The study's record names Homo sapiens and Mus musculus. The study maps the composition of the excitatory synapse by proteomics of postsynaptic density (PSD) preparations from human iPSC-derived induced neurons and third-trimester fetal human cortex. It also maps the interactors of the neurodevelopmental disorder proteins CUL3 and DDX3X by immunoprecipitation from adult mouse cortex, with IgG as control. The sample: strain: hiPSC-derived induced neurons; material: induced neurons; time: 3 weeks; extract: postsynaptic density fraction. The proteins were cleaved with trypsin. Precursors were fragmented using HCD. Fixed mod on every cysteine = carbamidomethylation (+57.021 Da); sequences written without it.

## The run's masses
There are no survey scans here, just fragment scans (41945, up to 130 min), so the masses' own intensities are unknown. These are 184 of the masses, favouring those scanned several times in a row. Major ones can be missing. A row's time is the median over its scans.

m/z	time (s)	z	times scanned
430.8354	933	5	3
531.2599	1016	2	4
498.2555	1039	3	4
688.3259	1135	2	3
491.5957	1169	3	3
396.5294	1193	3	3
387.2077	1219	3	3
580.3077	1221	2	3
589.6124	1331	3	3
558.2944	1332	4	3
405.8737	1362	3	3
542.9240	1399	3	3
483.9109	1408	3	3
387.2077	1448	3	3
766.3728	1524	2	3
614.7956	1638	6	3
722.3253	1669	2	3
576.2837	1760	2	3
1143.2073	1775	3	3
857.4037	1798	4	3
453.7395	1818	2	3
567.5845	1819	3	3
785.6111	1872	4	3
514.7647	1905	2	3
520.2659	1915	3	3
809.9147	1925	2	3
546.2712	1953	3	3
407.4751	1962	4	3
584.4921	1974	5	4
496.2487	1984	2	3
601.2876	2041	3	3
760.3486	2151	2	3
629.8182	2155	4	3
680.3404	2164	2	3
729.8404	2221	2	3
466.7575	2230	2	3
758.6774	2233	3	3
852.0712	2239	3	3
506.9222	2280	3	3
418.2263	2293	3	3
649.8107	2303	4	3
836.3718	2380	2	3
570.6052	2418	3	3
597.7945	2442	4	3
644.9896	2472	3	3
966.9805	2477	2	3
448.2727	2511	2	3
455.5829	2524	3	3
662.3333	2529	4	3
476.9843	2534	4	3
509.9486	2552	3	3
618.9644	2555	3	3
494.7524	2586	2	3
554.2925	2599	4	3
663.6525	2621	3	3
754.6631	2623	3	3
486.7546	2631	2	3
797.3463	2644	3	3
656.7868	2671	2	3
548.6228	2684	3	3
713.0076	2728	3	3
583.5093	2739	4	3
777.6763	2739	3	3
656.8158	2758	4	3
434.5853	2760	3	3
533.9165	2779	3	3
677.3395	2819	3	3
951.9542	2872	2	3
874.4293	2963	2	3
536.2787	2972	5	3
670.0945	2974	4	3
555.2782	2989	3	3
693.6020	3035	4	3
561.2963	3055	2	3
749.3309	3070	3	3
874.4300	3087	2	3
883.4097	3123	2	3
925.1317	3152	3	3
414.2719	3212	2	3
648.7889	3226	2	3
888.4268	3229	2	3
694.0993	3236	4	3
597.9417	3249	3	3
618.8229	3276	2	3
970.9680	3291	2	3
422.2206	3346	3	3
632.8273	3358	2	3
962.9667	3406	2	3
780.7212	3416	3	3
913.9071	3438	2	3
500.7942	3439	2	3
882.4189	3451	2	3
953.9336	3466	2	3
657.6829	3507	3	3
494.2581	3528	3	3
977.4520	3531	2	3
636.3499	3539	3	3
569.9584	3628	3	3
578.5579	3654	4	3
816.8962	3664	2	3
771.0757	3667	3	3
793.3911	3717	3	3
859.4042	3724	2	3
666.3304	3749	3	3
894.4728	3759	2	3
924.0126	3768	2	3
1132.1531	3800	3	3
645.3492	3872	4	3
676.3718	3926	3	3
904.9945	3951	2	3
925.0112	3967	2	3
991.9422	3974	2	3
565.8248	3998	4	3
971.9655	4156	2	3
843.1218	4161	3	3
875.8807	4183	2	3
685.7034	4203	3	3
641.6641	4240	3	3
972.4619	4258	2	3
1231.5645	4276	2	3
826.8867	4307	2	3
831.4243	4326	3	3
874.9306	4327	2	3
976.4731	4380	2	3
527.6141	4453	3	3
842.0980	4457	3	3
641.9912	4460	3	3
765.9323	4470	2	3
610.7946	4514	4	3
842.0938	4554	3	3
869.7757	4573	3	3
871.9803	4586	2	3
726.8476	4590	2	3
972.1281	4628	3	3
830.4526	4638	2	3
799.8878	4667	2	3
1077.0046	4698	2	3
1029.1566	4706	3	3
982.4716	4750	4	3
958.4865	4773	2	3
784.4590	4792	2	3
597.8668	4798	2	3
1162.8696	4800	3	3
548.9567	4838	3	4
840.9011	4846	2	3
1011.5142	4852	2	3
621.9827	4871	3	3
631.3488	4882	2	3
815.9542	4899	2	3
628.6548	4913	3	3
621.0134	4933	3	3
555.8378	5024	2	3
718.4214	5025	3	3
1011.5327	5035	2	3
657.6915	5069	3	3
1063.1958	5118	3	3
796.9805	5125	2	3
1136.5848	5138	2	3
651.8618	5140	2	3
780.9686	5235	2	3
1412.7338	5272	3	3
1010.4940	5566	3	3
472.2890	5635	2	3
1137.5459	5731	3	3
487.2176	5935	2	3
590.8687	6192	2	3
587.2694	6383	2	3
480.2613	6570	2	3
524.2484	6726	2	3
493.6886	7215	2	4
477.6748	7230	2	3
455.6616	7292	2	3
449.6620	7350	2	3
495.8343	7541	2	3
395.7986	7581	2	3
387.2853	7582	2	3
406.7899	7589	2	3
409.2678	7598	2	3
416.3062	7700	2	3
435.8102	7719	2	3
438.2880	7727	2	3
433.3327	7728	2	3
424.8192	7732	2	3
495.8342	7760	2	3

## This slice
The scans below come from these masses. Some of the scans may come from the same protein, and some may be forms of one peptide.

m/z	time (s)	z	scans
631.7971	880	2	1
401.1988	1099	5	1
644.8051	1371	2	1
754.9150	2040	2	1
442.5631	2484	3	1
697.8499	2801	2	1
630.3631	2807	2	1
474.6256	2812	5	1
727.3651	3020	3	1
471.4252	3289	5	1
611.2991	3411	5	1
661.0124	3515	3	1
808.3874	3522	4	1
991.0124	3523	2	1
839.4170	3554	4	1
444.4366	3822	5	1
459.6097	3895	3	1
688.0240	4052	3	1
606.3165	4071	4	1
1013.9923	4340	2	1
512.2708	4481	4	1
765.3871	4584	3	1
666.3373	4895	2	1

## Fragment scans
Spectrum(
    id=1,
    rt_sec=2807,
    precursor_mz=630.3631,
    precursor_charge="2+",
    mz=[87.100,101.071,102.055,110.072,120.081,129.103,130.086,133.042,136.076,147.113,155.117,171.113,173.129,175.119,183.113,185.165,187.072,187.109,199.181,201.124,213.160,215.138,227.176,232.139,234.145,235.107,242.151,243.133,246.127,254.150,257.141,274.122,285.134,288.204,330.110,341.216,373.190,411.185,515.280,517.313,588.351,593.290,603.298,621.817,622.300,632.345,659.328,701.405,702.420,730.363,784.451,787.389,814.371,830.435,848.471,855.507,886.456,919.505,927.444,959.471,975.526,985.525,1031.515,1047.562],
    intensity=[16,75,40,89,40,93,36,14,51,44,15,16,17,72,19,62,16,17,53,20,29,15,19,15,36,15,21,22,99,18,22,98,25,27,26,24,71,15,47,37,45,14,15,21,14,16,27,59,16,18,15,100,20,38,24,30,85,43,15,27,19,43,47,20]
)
Peptide call: VLQAM[+15.9949]LATQLR
Assignment confidence: very strong
Fragment assignments:
imm(Q)	101.071
y1	175.119
a2	185.165
b2	213.160
y2	288.204
b3	341.216
y9-H2O++	515.280
y4	517.313
y5	588.351
y7	848.471
y8-CH4SO	855.507
y8	919.505
y9	1047.562
Likely co-fragmented peptide: CLVVGAGPCGLR (2+, m/z 629.83): b2 274.122, b3 373.190, y6 659.328, y7 730.363, y8 787.389, y9 886.456, y10 985.525

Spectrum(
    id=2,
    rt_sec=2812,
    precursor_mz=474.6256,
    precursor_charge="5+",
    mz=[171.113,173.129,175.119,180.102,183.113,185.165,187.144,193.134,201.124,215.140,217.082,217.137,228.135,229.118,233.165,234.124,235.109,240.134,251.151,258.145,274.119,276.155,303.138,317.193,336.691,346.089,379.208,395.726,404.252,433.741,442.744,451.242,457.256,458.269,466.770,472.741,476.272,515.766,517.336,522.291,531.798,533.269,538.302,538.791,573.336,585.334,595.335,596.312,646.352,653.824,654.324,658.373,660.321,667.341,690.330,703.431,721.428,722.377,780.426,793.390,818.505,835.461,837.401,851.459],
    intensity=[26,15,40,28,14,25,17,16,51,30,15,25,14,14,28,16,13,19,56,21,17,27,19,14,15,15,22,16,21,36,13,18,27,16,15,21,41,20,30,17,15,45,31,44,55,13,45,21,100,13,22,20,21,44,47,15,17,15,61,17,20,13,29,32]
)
Peptide call: LHQFFRDM[+15.9949]DDEESWIKEK
Assignment confidence: strong
Fragment assignments:
b2	251.151
y2-H2O	258.145
y2	276.155
b3	379.208
y6++	395.726
y3	404.252
y7-H2O++	451.242
b7++	472.741
y8-H2O++	515.766
y4	517.336

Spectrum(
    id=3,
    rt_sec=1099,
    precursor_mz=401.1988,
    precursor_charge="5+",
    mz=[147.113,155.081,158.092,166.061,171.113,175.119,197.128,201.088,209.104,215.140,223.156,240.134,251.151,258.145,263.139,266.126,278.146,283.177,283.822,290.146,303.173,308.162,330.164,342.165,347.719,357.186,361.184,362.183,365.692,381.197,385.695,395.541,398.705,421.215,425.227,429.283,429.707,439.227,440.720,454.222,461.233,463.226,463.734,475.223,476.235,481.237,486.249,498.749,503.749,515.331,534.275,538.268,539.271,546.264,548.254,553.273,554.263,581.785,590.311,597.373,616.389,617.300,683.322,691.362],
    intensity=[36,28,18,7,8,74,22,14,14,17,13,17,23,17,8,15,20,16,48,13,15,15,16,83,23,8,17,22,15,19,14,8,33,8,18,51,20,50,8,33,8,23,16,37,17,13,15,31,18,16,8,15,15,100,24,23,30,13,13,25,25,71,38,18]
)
Peptide call: HQKHQAFEAELHANADR
Assignment confidence: very strong
Fragment assignments:
y1-NH3	158.092
y1	175.119
EA internal	201.088
HA internal	209.104
LH-CO internal	223.156
LH internal	251.151
b2	266.126
y2	290.146
y6++	342.165
y3	361.184
b6++	365.692
y7++	398.705
b7++	439.227
y8-H2O++	454.222
y8++	463.226
y4	475.223
b12+++	486.249
y9++	498.749
b8++	503.749
b9++	539.271
y5	546.264
y10-H2O++	554.263
y6	683.322

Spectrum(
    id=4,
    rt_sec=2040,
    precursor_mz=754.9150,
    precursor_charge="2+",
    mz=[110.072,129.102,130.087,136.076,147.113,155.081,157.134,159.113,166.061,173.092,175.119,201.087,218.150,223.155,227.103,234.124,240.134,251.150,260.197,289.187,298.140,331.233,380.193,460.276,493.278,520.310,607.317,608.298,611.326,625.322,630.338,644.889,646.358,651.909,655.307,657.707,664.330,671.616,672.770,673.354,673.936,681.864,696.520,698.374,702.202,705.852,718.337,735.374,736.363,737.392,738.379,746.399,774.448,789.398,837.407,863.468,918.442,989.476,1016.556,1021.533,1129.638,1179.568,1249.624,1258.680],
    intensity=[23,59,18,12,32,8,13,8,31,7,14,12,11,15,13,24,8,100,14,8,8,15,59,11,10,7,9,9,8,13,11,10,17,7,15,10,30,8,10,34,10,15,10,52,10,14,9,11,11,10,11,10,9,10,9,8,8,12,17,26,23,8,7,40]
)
Peptide call: LHELNQKWEALK
Assignment confidence: very strong
Fragment assignments:
imm(H)	110.072
y1-H2O	129.102
y1-NH3	130.087
y1	147.113
EA-CO internal	173.092
EA internal	201.087
a2	223.155
b2	251.150
y2	260.197
y3	331.233
b3	380.193
y4	460.276
b4	493.278
b5	607.317
b10++	625.322
y5	646.358
b11-NH3++	673.354
b11++	681.864
y11++	698.374
b6	735.374
prec-NH3++	746.399
y6	774.448
b7	863.468
y8	1016.556
y9	1129.638
b10	1249.624
y10	1258.680

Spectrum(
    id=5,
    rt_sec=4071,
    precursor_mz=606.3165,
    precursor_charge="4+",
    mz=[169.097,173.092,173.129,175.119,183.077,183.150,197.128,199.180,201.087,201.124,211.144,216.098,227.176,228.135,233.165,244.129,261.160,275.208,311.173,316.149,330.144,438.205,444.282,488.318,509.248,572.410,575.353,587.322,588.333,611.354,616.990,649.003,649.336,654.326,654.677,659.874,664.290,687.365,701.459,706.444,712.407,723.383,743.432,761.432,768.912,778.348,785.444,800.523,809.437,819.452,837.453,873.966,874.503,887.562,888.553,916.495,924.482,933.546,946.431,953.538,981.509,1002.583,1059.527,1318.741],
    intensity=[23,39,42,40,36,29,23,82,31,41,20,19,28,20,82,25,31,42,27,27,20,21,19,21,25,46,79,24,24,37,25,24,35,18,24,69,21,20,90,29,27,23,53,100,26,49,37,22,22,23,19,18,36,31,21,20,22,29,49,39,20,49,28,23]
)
Peptide call: EAFLNTEDKGDSLDSVEALIKK
Assignment confidence: very strong
Fragment assignments:
a2	173.092
b2-H2O	183.077
b2	201.087
y2	275.208
DSL internal	316.149
b3-H2O	330.144
y8++	444.282
y5	572.410
y18+++	654.677
y6	701.459
y7	800.523
y15++	809.437
y16++	873.966
y8	887.562
y17++	924.482
y18++	981.509
y9	1002.583

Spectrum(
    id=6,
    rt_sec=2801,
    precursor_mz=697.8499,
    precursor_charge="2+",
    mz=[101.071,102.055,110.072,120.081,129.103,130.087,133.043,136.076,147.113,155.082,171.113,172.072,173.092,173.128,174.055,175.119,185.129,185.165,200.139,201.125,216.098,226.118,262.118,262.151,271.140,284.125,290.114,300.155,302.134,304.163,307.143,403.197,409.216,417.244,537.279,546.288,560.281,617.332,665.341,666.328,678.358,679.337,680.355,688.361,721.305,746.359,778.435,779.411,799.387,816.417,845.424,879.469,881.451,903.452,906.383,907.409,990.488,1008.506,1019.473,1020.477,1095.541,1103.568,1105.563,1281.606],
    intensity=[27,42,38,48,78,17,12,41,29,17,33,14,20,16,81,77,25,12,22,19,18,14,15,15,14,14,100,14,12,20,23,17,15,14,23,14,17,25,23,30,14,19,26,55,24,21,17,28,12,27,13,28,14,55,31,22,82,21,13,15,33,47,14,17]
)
Peptide call: LGESQ[+0.9840]TLQQFSR
Assignment confidence: strong
Other contenders: LGESQTLQ[+0.9840]QFSR [very weak]
These differ only in where the modification sits.
Fragment assignments, taking the likeliest candidate:
imm(Q)	101.071
imm(E)	102.055
imm(F)	120.081
b2	171.113
y1	175.119
y2	262.151
b3	300.155
y3	409.216
y4	537.279
y5	665.341
y7	879.469
y8	1008.506
y9	1095.541
y11	1281.606

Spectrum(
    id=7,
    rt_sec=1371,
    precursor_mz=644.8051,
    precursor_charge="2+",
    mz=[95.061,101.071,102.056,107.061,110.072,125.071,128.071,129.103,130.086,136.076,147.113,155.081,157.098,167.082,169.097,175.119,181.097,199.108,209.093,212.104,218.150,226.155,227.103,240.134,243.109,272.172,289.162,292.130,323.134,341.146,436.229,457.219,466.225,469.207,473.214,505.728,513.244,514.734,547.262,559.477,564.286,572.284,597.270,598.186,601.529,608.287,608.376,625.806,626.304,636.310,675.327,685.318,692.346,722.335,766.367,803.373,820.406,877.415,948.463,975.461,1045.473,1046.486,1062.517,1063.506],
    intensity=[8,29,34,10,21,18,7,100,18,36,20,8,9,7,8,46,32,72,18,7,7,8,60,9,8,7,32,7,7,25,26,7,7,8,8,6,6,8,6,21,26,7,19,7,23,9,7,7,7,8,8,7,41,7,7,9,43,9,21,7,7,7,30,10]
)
Peptide call: [+26.0157]-EANQQQQFNR
Assignment confidence: strong
Fragment assignments:
imm(Q)	101.071
imm(E)	102.056
a1	128.071
y1	175.119
a2	199.108
b2-H2O	209.093
b2	227.103
NQ internal	243.109
y2	289.162
b3-H2O	323.134
b3	341.146
y3	436.229
y7-NH3++	466.225
b4	469.207
QQQQ internal	513.244
y4-NH3	547.262
y4	564.286
b5	597.270
y5-NH3	675.327
y5	692.346
y6-NH3	803.373
y6	820.406
y7	948.463
y8-NH3	1045.473
y8-NH3 13C	1046.486
y8	1062.517

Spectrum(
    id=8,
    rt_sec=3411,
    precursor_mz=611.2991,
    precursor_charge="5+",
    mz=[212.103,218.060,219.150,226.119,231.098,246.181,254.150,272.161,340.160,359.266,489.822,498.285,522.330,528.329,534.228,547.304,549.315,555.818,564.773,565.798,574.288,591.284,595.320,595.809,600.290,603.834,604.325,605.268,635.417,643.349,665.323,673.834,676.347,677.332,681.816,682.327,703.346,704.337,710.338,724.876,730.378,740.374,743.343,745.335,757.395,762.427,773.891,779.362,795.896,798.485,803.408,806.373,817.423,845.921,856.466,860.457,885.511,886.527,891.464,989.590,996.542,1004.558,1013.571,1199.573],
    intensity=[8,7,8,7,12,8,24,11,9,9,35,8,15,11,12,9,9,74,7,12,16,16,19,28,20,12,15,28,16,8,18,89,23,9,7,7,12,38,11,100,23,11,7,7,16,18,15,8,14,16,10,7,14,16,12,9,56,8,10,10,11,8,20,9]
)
Peptide call: KHEALM[+15.9949]SDLSAYGSSIQALREQAQSCR
Assignment confidence: strong
Fragment assignments:
LSA-H2O internal	254.150
LSA internal	272.161
b10++	564.773
y9++	574.288
b11-H2O++	591.284
b11++	600.290
y11-NH3++	665.323
y11++	673.834
b12++	681.816
b13++	710.338
y12++	730.378
b14-NH3++	745.335
y13++	773.891
y14++	817.423
y15++	845.921
b11	1199.573

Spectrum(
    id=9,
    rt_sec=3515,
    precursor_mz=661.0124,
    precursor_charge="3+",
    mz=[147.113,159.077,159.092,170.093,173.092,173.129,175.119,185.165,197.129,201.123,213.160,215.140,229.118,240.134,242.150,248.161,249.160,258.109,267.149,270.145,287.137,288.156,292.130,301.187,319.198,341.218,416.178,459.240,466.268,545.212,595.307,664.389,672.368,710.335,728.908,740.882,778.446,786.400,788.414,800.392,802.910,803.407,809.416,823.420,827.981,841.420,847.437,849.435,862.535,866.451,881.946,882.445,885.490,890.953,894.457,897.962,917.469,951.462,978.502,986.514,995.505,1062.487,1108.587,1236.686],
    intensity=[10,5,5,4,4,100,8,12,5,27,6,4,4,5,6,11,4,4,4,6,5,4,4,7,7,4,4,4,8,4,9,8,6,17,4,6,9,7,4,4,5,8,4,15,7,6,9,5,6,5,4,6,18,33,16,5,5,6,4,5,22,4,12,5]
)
Peptide call: SLSAQEEKITALDEFATK
Assignment confidence: very strong
Fragment assignments:
y1	147.113
SA internal	159.077
TA internal	173.092
a2	173.129
IT-H2O internal	197.129
b2	201.123
IT internal	215.140
LD internal	229.118
y2	248.161
QE internal	258.109
b3-H2O	270.145
SAQ internal	287.137
b3	288.156
y3-H2O	301.187
y3	319.198
SAQE internal	416.178
y4	466.268
y5	595.307
y6	710.335
y14-H2O++	802.910
y14-NH3++	803.407
y7	823.420
y15++	847.437
y16-H2O++	881.946
y16-NH3++	882.445
y16++	890.953
y8	894.457
b9	986.514
y9	995.505
y10	1108.587
y11	1236.686

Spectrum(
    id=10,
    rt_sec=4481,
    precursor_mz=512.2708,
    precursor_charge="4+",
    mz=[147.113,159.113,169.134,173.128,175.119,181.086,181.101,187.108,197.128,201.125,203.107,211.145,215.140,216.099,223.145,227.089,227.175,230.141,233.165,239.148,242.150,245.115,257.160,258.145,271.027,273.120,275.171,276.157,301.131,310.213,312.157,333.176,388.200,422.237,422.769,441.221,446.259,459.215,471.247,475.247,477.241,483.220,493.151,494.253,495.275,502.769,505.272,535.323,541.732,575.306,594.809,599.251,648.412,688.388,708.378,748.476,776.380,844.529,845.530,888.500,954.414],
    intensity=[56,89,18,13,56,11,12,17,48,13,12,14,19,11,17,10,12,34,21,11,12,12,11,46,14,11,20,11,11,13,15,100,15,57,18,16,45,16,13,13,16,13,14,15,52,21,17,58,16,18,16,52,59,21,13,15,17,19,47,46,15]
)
Peptide call: MKQVEELYHSLLELGEK
Assignment confidence: very strong
Fragment assignments:
y1	147.113
y2-H2O	258.145
y2	276.157
y3	333.176
b3	388.200
y4	446.259
VEEL internal	471.247
y5	575.306
y10++	594.809
y6	688.388
y8	888.500

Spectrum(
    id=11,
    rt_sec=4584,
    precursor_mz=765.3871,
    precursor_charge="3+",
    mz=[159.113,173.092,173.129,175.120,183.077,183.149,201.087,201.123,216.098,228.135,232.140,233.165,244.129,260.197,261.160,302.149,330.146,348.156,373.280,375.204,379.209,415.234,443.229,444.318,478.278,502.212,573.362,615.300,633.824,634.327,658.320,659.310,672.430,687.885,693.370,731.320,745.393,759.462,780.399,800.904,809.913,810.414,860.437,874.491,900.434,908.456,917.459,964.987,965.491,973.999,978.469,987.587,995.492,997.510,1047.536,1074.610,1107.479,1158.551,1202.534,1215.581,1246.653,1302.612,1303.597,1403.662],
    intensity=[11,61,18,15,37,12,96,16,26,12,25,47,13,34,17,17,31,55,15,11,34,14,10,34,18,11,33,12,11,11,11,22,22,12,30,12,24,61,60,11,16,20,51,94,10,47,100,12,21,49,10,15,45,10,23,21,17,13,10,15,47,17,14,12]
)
Relative to scan 5, this peptide measures about 128.10 Da lighter. Shared peaks include that scan's b2. Moved by the same mass: that scan's y5 to 444.318 (y4 here), y6 to 573.362 (y5 here), y7 to 672.430 (y6 here), y8 to 759.462 (y7 here), y9 to 874.491 (y8 here).
Peptide call: EAFLNTEDKGDSLDSVEALIK
Assignment confidence: very strong
Fragment assignments:
a2	173.092
b2-H2O	183.077
b2	201.087
NT internal	216.098
LN internal	228.135
FL-CO internal	233.165
DK internal	244.129
y2	260.197
FL internal	261.160
b3-H2O	330.146
b3	348.156
y3	373.280
FLN internal	375.204
b4-H2O	443.229
y4	444.318
y5	573.362
b6-H2O	658.320
b6-NH3	659.310
y6	672.430
y13++	687.885
y14++	745.393
y7	759.462
y15-H2O++	800.904
y15++	809.913
y15++ 13C	810.414
y16++	860.437
y8	874.491
y17-H2O++	908.456
y17++	917.459
y18-H2O++	964.987
y18-NH3++	965.491
y18++	973.999
y19++	1047.536
y10	1074.610
b11-H2O	1202.534
y12	1246.653
Likely co-fragmented peptide: LSFTSVGSITSGYSQSSQVFGR (3+, m/z 765.72): y1 175.120, b2 201.123, y2 232.140, y3 379.209, y4 478.278, y6 693.370, y7 780.399, y9 995.492, y10 1158.551, y11 1215.581, y12 1302.612, y13 1403.662

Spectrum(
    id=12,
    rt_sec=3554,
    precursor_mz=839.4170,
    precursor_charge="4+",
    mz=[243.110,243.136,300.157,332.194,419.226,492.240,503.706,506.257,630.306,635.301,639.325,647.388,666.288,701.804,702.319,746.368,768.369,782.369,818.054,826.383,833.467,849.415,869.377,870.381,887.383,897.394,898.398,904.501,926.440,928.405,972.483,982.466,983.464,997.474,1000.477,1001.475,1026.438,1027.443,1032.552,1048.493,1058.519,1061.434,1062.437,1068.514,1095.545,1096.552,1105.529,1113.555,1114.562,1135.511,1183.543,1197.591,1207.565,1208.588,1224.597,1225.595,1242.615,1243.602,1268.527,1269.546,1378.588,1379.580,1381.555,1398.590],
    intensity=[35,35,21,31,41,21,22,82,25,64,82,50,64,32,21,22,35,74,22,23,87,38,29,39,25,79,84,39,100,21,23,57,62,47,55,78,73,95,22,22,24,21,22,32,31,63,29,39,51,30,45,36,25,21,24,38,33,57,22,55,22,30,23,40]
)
Peptide call: LIQSHPESAEDLQEKCTELNQAWSSLGKR
Assignment confidence: weak
Fragment assignments:
y6	647.388
y7	833.467
y8	904.501
y9	1032.552
b18++	1048.493
b11	1207.565

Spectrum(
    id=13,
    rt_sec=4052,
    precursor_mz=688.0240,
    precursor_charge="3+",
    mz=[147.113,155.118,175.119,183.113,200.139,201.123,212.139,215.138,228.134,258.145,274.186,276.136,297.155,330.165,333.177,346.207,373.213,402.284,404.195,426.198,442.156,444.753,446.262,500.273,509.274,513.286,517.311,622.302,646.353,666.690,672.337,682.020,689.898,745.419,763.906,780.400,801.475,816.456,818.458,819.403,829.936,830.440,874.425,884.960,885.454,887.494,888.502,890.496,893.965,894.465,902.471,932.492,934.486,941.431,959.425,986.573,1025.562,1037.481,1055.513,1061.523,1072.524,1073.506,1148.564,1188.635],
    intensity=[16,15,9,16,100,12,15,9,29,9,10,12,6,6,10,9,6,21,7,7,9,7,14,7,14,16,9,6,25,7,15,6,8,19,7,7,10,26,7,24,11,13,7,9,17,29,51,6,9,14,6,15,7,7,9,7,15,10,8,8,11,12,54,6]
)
Compared with scan 10, this peptide measures about 16.00 Da heavier. The peaks in common include that scan's y1, y3, y4 and y8. Shifted by that mass: that scan's b3 to 404.195.
Peptide call: M[+15.9949]KQVEELYHSLLELGEK
Assignment confidence: very strong
Fragment assignments:
y1	147.113
b2-CH4SO	212.139
y2-H2O	258.145
b2	276.136
y3	333.177
b3	404.195
y8++	444.753
y4	446.262
y9++	513.286
b10-H2O++	622.302
prec-CH4SO+++	666.690
prec-H2O+++	682.020
y13++	780.400
y7	801.475
y14++	829.936
y14++ 13C	830.440
b7	874.425
b15-H2O++	884.960
b15-NH3++	885.454
y8	888.502
b15++	893.965
b15++ 13C	894.465
y9	1025.562
b8	1037.481
y10	1188.635

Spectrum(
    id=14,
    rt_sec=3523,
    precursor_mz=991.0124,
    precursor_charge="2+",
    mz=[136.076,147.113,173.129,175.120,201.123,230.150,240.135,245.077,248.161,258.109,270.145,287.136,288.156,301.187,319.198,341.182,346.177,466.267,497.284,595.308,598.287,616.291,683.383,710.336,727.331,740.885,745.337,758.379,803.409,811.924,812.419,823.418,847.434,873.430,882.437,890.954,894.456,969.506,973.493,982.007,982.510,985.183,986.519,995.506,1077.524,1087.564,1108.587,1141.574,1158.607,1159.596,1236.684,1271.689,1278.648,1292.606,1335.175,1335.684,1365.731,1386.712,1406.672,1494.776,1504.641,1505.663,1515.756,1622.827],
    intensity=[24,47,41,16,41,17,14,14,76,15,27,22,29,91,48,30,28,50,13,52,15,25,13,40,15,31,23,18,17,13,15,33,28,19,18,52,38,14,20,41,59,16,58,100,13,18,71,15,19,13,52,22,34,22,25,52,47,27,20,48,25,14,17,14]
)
Same neutral mass as scan 9, in a different charge state and at about the same time. The peaks in common include that scan's y6, y7, y8, y9, y10, y11, y15++ and y16++.
Peptide call: SLSAQEEKITALDEFATK
Assignment confidence: very strong
Fragment assignments:
y1	147.113
a2	173.129
b2	201.123
y2-H2O	230.150
DE internal	245.077
y2	248.161
QE internal	258.109
b3-H2O	270.145
SAQ internal	287.136
b3	288.156
y3-H2O	301.187
y3	319.198
b4-H2O	341.182
y4	466.267
y5	595.308
b6-H2O	598.287
b6	616.291
y6	710.336
b7-H2O	727.331
b7	745.337
b14++	758.379
y14-NH3++	803.409
y14++	811.924
y14++ 13C	812.419
y7	823.418
y15++	847.434
b8	873.430
y16-NH3++	882.437
y16++	890.954
y8	894.456
prec-H2O++	982.007
prec-H2O++ 13C	982.510
b9	986.519
y9	995.506
b10	1087.564
y10	1108.587
b11-NH3	1141.574
b11	1158.607
y11	1236.684
b12	1271.689
y12	1365.731
b13	1386.712
y13	1494.776
b14	1515.756
y14	1622.827

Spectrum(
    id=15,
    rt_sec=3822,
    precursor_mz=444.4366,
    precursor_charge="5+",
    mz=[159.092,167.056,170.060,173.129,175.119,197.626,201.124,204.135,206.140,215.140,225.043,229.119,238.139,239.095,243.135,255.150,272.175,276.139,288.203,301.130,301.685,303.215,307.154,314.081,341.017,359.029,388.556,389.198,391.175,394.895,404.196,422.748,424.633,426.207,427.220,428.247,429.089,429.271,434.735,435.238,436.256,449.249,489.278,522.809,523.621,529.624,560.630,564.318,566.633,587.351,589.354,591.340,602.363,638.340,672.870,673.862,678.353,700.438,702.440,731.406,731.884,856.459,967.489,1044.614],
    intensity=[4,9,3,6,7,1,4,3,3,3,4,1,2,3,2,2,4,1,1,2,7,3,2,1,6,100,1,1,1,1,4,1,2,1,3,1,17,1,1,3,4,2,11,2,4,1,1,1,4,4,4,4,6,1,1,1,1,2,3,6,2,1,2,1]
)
Compared with scan 13, the neutral mass is about 156.10 Da heavier. The peaks in common include scan 13's b2 and b3. Moved by the same mass, divided by the ion's charge: scan 13's y1 to 303.215 (y2 here), y3 to 489.278 (y4 here), y4 to 602.363 (y5 here), y8 to 1044.614 (y9 here), y8++ to 522.809 (y9++ here).
Peptide call: M[+15.9949]KQVEELYHSLLELGEKR
Assignment confidence: very strong
Fragment assignments:
y1	175.119
b4-H2O++	243.135
b2	276.139
y5++	301.685
y2	303.215
b3	404.196
y7++	422.748
y4	489.278
y9++	522.809
y13+++	529.624
y10++	591.340
y5	602.363
y11++	672.870
y6	731.406
y9	1044.614

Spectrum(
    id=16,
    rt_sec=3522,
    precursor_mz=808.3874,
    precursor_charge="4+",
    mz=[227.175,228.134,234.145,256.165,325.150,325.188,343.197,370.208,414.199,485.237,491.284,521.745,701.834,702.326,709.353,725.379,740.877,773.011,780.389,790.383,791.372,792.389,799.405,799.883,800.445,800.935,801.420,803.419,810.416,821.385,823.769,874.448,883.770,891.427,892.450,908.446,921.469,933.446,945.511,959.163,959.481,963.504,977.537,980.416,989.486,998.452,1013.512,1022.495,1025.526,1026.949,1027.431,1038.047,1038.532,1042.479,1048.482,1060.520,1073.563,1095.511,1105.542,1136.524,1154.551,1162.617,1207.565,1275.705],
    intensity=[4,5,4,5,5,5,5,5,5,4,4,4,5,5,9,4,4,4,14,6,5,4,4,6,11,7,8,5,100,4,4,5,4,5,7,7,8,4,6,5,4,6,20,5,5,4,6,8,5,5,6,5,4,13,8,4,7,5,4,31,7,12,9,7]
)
Peptide call: LIQSHPESAEDLQEKCTELNQAW[+31.9898]SSLGK
Assignment confidence: weak
Fragment assignments:
b2	227.175
y5	491.284
y6	709.353
y7	780.389
b8-H2O	874.448
y8-NH3	891.427
b8	892.450
y8	908.446
b16++	933.446
b9	963.504
y9	1022.495
b18++	1048.482
b11	1207.565

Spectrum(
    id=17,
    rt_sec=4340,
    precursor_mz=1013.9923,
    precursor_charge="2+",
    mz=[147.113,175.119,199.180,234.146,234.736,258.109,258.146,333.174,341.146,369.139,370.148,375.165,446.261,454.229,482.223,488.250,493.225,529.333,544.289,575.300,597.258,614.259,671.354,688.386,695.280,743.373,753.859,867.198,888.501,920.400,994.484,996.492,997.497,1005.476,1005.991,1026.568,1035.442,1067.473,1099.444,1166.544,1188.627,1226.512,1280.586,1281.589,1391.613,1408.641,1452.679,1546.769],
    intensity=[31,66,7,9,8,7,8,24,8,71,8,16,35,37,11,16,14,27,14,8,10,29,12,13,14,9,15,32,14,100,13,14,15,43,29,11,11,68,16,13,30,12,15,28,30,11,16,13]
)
Peptide call: QEQ[-17.0265]IDNQYHSLLELGEK
Assignment confidence: weak
Other contenders: QEQIDN[-17.0265]QYHSLLELGEK [very weak]; QEQIDNQ[-17.0265]YHSLLELGEK [very weak]
These differ only in where the modification sits.
Fragment assignments, taking the likeliest candidate:
y1	147.113
b2	258.109
y2-H2O	258.146
y3	333.174
a3	341.146
b3	369.139
y4	446.261
a4	454.229
b4	482.223
y5	575.300
b5	597.258
y6-NH3	671.354
y6	688.386
y8	888.501
prec-NH3++	1005.476
y10	1188.627
b10	1226.512
b12	1452.679

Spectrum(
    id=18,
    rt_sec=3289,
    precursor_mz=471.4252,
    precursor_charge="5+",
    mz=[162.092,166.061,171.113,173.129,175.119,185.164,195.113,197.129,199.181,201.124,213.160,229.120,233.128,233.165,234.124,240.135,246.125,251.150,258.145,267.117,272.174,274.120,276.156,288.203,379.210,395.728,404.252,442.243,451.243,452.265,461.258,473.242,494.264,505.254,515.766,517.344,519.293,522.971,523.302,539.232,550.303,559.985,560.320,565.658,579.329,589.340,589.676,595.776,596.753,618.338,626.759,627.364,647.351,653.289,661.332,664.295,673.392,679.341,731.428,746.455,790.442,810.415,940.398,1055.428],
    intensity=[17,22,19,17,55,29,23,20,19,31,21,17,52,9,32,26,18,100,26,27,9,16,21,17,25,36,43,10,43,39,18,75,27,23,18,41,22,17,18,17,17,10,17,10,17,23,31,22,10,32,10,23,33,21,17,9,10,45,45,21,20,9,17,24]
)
Against scan 2, this peptide measures about 16.00 Da lighter. The peaks in common include scan 2's b2, b3, y2, y3 and y6++.
Peptide call: LHQFFRDMDDEESWIKEK
Assignment confidence: strong
Fragment assignments:
b2	251.150
y2-H2O	258.145
y2	276.156
b3	379.210
y6++	395.728
y3	404.252
y7-H2O++	451.243
y8-H2O++	515.766
b9++	595.776
b10++	653.289
y6	790.442

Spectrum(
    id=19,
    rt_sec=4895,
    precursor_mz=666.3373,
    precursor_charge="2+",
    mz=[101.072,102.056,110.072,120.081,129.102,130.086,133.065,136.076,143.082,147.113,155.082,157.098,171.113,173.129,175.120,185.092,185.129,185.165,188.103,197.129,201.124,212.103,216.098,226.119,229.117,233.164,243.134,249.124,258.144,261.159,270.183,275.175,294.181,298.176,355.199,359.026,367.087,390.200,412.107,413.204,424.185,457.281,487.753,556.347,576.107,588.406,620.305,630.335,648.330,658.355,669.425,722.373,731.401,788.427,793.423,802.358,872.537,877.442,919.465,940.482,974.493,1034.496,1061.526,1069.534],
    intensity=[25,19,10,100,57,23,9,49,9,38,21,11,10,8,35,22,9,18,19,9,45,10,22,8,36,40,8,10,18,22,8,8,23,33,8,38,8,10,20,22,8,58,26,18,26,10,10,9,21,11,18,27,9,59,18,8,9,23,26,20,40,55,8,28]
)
Peptide call: [+27.9949]-GVIDMGNSLIER
Assignment confidence: moderate
Fragment assignments:
imm(E)	102.056
a2	157.098
y1	175.120
b2	185.092
a3	270.183
b3	298.176
b4	413.204
y6	731.401
y7	788.427
y8	919.465
y9	1034.496

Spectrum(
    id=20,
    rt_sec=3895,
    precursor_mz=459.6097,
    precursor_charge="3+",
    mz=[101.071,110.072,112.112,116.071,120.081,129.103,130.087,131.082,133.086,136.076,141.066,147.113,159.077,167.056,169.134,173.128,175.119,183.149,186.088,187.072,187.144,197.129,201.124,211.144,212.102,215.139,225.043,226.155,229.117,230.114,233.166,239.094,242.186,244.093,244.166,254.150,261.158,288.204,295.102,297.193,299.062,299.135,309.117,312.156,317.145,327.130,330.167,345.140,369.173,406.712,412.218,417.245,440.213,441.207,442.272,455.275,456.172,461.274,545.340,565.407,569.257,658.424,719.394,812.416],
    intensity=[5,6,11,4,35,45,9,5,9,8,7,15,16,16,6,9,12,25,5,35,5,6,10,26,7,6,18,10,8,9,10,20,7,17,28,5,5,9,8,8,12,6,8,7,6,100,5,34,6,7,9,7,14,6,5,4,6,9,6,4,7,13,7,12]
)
Peptide call: [+26.0157]-LAIKLPDDQIPK
Assignment confidence: very weak
Fragment assignments:
imm(Q)	101.071
a1	112.112
y1-H2O	129.103
y1-NH3	130.087
y1	147.113
a2	183.149
b2	211.144
y2-H2O	226.155
y2	244.166
y7++	406.712
b5	565.407
y7	812.416

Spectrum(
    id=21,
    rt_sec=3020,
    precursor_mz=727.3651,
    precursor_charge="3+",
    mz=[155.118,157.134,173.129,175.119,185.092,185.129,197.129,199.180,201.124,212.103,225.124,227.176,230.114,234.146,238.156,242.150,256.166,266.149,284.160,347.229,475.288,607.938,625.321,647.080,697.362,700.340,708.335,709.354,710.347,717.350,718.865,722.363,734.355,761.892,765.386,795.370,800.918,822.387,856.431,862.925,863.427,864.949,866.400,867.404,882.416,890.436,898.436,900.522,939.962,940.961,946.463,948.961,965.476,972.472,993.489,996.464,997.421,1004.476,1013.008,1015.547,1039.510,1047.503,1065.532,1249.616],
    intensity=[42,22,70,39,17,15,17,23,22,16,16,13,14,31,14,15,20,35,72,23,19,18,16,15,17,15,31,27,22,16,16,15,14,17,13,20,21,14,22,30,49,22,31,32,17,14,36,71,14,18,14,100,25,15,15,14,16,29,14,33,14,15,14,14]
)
Peptide call: [+42.0106]-LQTASDESYKDPTNIQLSK
Assignment confidence: moderate
Fragment assignments:
y2	234.146
a2	256.166
b2-H2O	266.149
b2	284.160
y3	347.229
y4	475.288
y12++	697.362
y13++	761.892
y15++	862.925
y15++ 13C	863.427
y16++	898.436
y8	900.522
y17-H2O++	939.962
y17++	948.961
b17-NH3++	965.476
y18-NH3++	1004.476
y18++	1013.008
y9	1015.547

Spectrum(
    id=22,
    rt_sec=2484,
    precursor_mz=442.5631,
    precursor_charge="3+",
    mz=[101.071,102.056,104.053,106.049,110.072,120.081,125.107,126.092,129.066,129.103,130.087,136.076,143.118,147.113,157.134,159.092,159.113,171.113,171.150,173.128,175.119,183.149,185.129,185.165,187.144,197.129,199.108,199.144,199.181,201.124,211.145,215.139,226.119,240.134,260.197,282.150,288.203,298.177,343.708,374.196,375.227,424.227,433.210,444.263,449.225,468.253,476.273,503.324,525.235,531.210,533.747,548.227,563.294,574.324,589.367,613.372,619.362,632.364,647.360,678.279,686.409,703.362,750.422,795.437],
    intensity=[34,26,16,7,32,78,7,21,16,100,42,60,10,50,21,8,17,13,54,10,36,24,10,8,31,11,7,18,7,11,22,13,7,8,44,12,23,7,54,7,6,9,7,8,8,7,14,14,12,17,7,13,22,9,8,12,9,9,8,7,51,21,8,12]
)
Peptide call: [+42.0106]-KFDDFQKDLK
Assignment confidence: strong
Fragment assignments:
imm(Q)	101.071
imm(F)	120.081
y1-H2O	129.103
y1-NH3	130.087
a1	143.118
y1	147.113
b1	171.113
y2	260.197
y3	375.227
b3	433.210
y4	503.324
b8-NH3++	525.235
b4-NH3	531.210
b8++	533.747
y5-H2O	613.372
b5-NH3	678.279

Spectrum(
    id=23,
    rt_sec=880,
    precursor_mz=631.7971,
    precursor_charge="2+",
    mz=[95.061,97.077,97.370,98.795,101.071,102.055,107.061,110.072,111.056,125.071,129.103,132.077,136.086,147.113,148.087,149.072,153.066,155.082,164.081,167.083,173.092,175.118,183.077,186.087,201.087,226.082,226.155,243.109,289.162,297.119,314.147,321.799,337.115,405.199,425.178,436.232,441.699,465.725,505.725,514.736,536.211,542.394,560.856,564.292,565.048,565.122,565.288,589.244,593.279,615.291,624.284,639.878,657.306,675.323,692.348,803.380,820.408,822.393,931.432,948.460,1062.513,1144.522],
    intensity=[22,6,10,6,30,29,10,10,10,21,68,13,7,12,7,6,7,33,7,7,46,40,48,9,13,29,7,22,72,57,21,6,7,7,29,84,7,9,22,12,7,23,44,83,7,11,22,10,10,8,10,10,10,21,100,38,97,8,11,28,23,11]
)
Compared with scan 7, this peptide measures about 26.02 Da lighter. The peaks in common include scan 7's y1, y2, y3, y4, y5, y6, y7 and y8. Shifted by that mass: scan 7's b2 to 201.087.
Peptide call: EANQQQQFNR
Assignment confidence: very strong
Fragment assignments:
imm(Q)	101.071
a1	102.055
a2	173.092
y1	175.118
b2-H2O	183.077
AN internal	186.087
b2	201.087
NQ internal	243.109
y2	289.162
b3-H2O	297.119
ANQ internal	314.147
b4-H2O	425.178
y3	436.232
y4	564.292
y5-NH3	675.323
y5	692.348
y6-NH3	803.380
y6	820.408
y7-NH3	931.432
y7	948.460
y8	1062.513

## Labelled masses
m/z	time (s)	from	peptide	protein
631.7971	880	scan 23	EANQQQQFNR	SPTAN1
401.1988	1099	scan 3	HQKHQAFEAELHANADR	SPTAN1
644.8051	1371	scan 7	[+26.0157]-EANQQQQFNR	SPTAN1
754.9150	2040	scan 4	LHELNQKWEALK	SPTAN1
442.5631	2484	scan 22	[+42.0106]-KFDDFQKDLK	SPTAN1
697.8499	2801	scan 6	LGESQ[+0.9840]TLQQFSR (site uncertain)	SPTAN1
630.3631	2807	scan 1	VLQAM[+15.9949]LATQLR	GPC1
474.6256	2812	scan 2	LHQFFRDM[+15.9949]DDEESWIKEK	SPTAN1
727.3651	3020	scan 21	[+42.0106]-LQTASDESYKDPTNIQLSK (uncertain)	a variant or close relative of SPTAN1, if the peptide is right
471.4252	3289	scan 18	LHQFFRDMDDEESWIKEK	SPTAN1
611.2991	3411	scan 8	KHEALM[+15.9949]SDLSAYGSSIQALREQAQSCR	SPTAN1
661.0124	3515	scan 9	SLSAQEEKITALDEFATK	SPTAN1
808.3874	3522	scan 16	LIQSHPESAEDLQEKCTELNQAW[+31.9898]SSLGK (only a guess)	SPTAN1, if the peptide is right
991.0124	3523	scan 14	SLSAQEEKITALDEFATK	SPTAN1
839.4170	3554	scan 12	LIQSHPESAEDLQEKCTELNQAWSSLGKR (uncertain)	SPTAN1, if the peptide is right
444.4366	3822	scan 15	M[+15.9949]KQVEELYHSLLELGEKR	SPTAN1
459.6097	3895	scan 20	[+26.0157]-LAIKLPDDQIPK (only a guess)	PFKP, if the peptide is right
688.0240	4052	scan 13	M[+15.9949]KQVEELYHSLLELGEK	SPTAN1
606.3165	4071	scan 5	EAFLNTEDKGDSLDSVEALIKK	SPTAN1
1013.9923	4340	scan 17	QEQ[-17.0265]IDNQYHSLLELGEK (uncertain)	a variant or close relative of SPTAN1, if the peptide is right
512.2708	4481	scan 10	MKQVEELYHSLLELGEK	SPTAN1
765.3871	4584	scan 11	EAFLNTEDKGDSLDSVEALIK	SPTAN1
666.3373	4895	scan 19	[+27.9949]-GVIDMGNSLIER (uncertain)	SPTAN1, if the peptide is right

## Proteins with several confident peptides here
- Scans 2, 3, 4, 5, 6, 7, 8, 9, 10, 11, 13, 14, 15, 18, 22 and 23: 12 peptides of Spectrin alpha chain, non-erythrocytic 1 (SPTAN1, Q13813). These scans cover residues 515-532, 676-685, 865-876, 931-957, 1066-1083, 1132-1141, 1465-1486, 1547-1558, 1589-1605 and 1766-1783 of its 2472 residues. Scans 12, 16, 17, 19 and 21 may belong here too.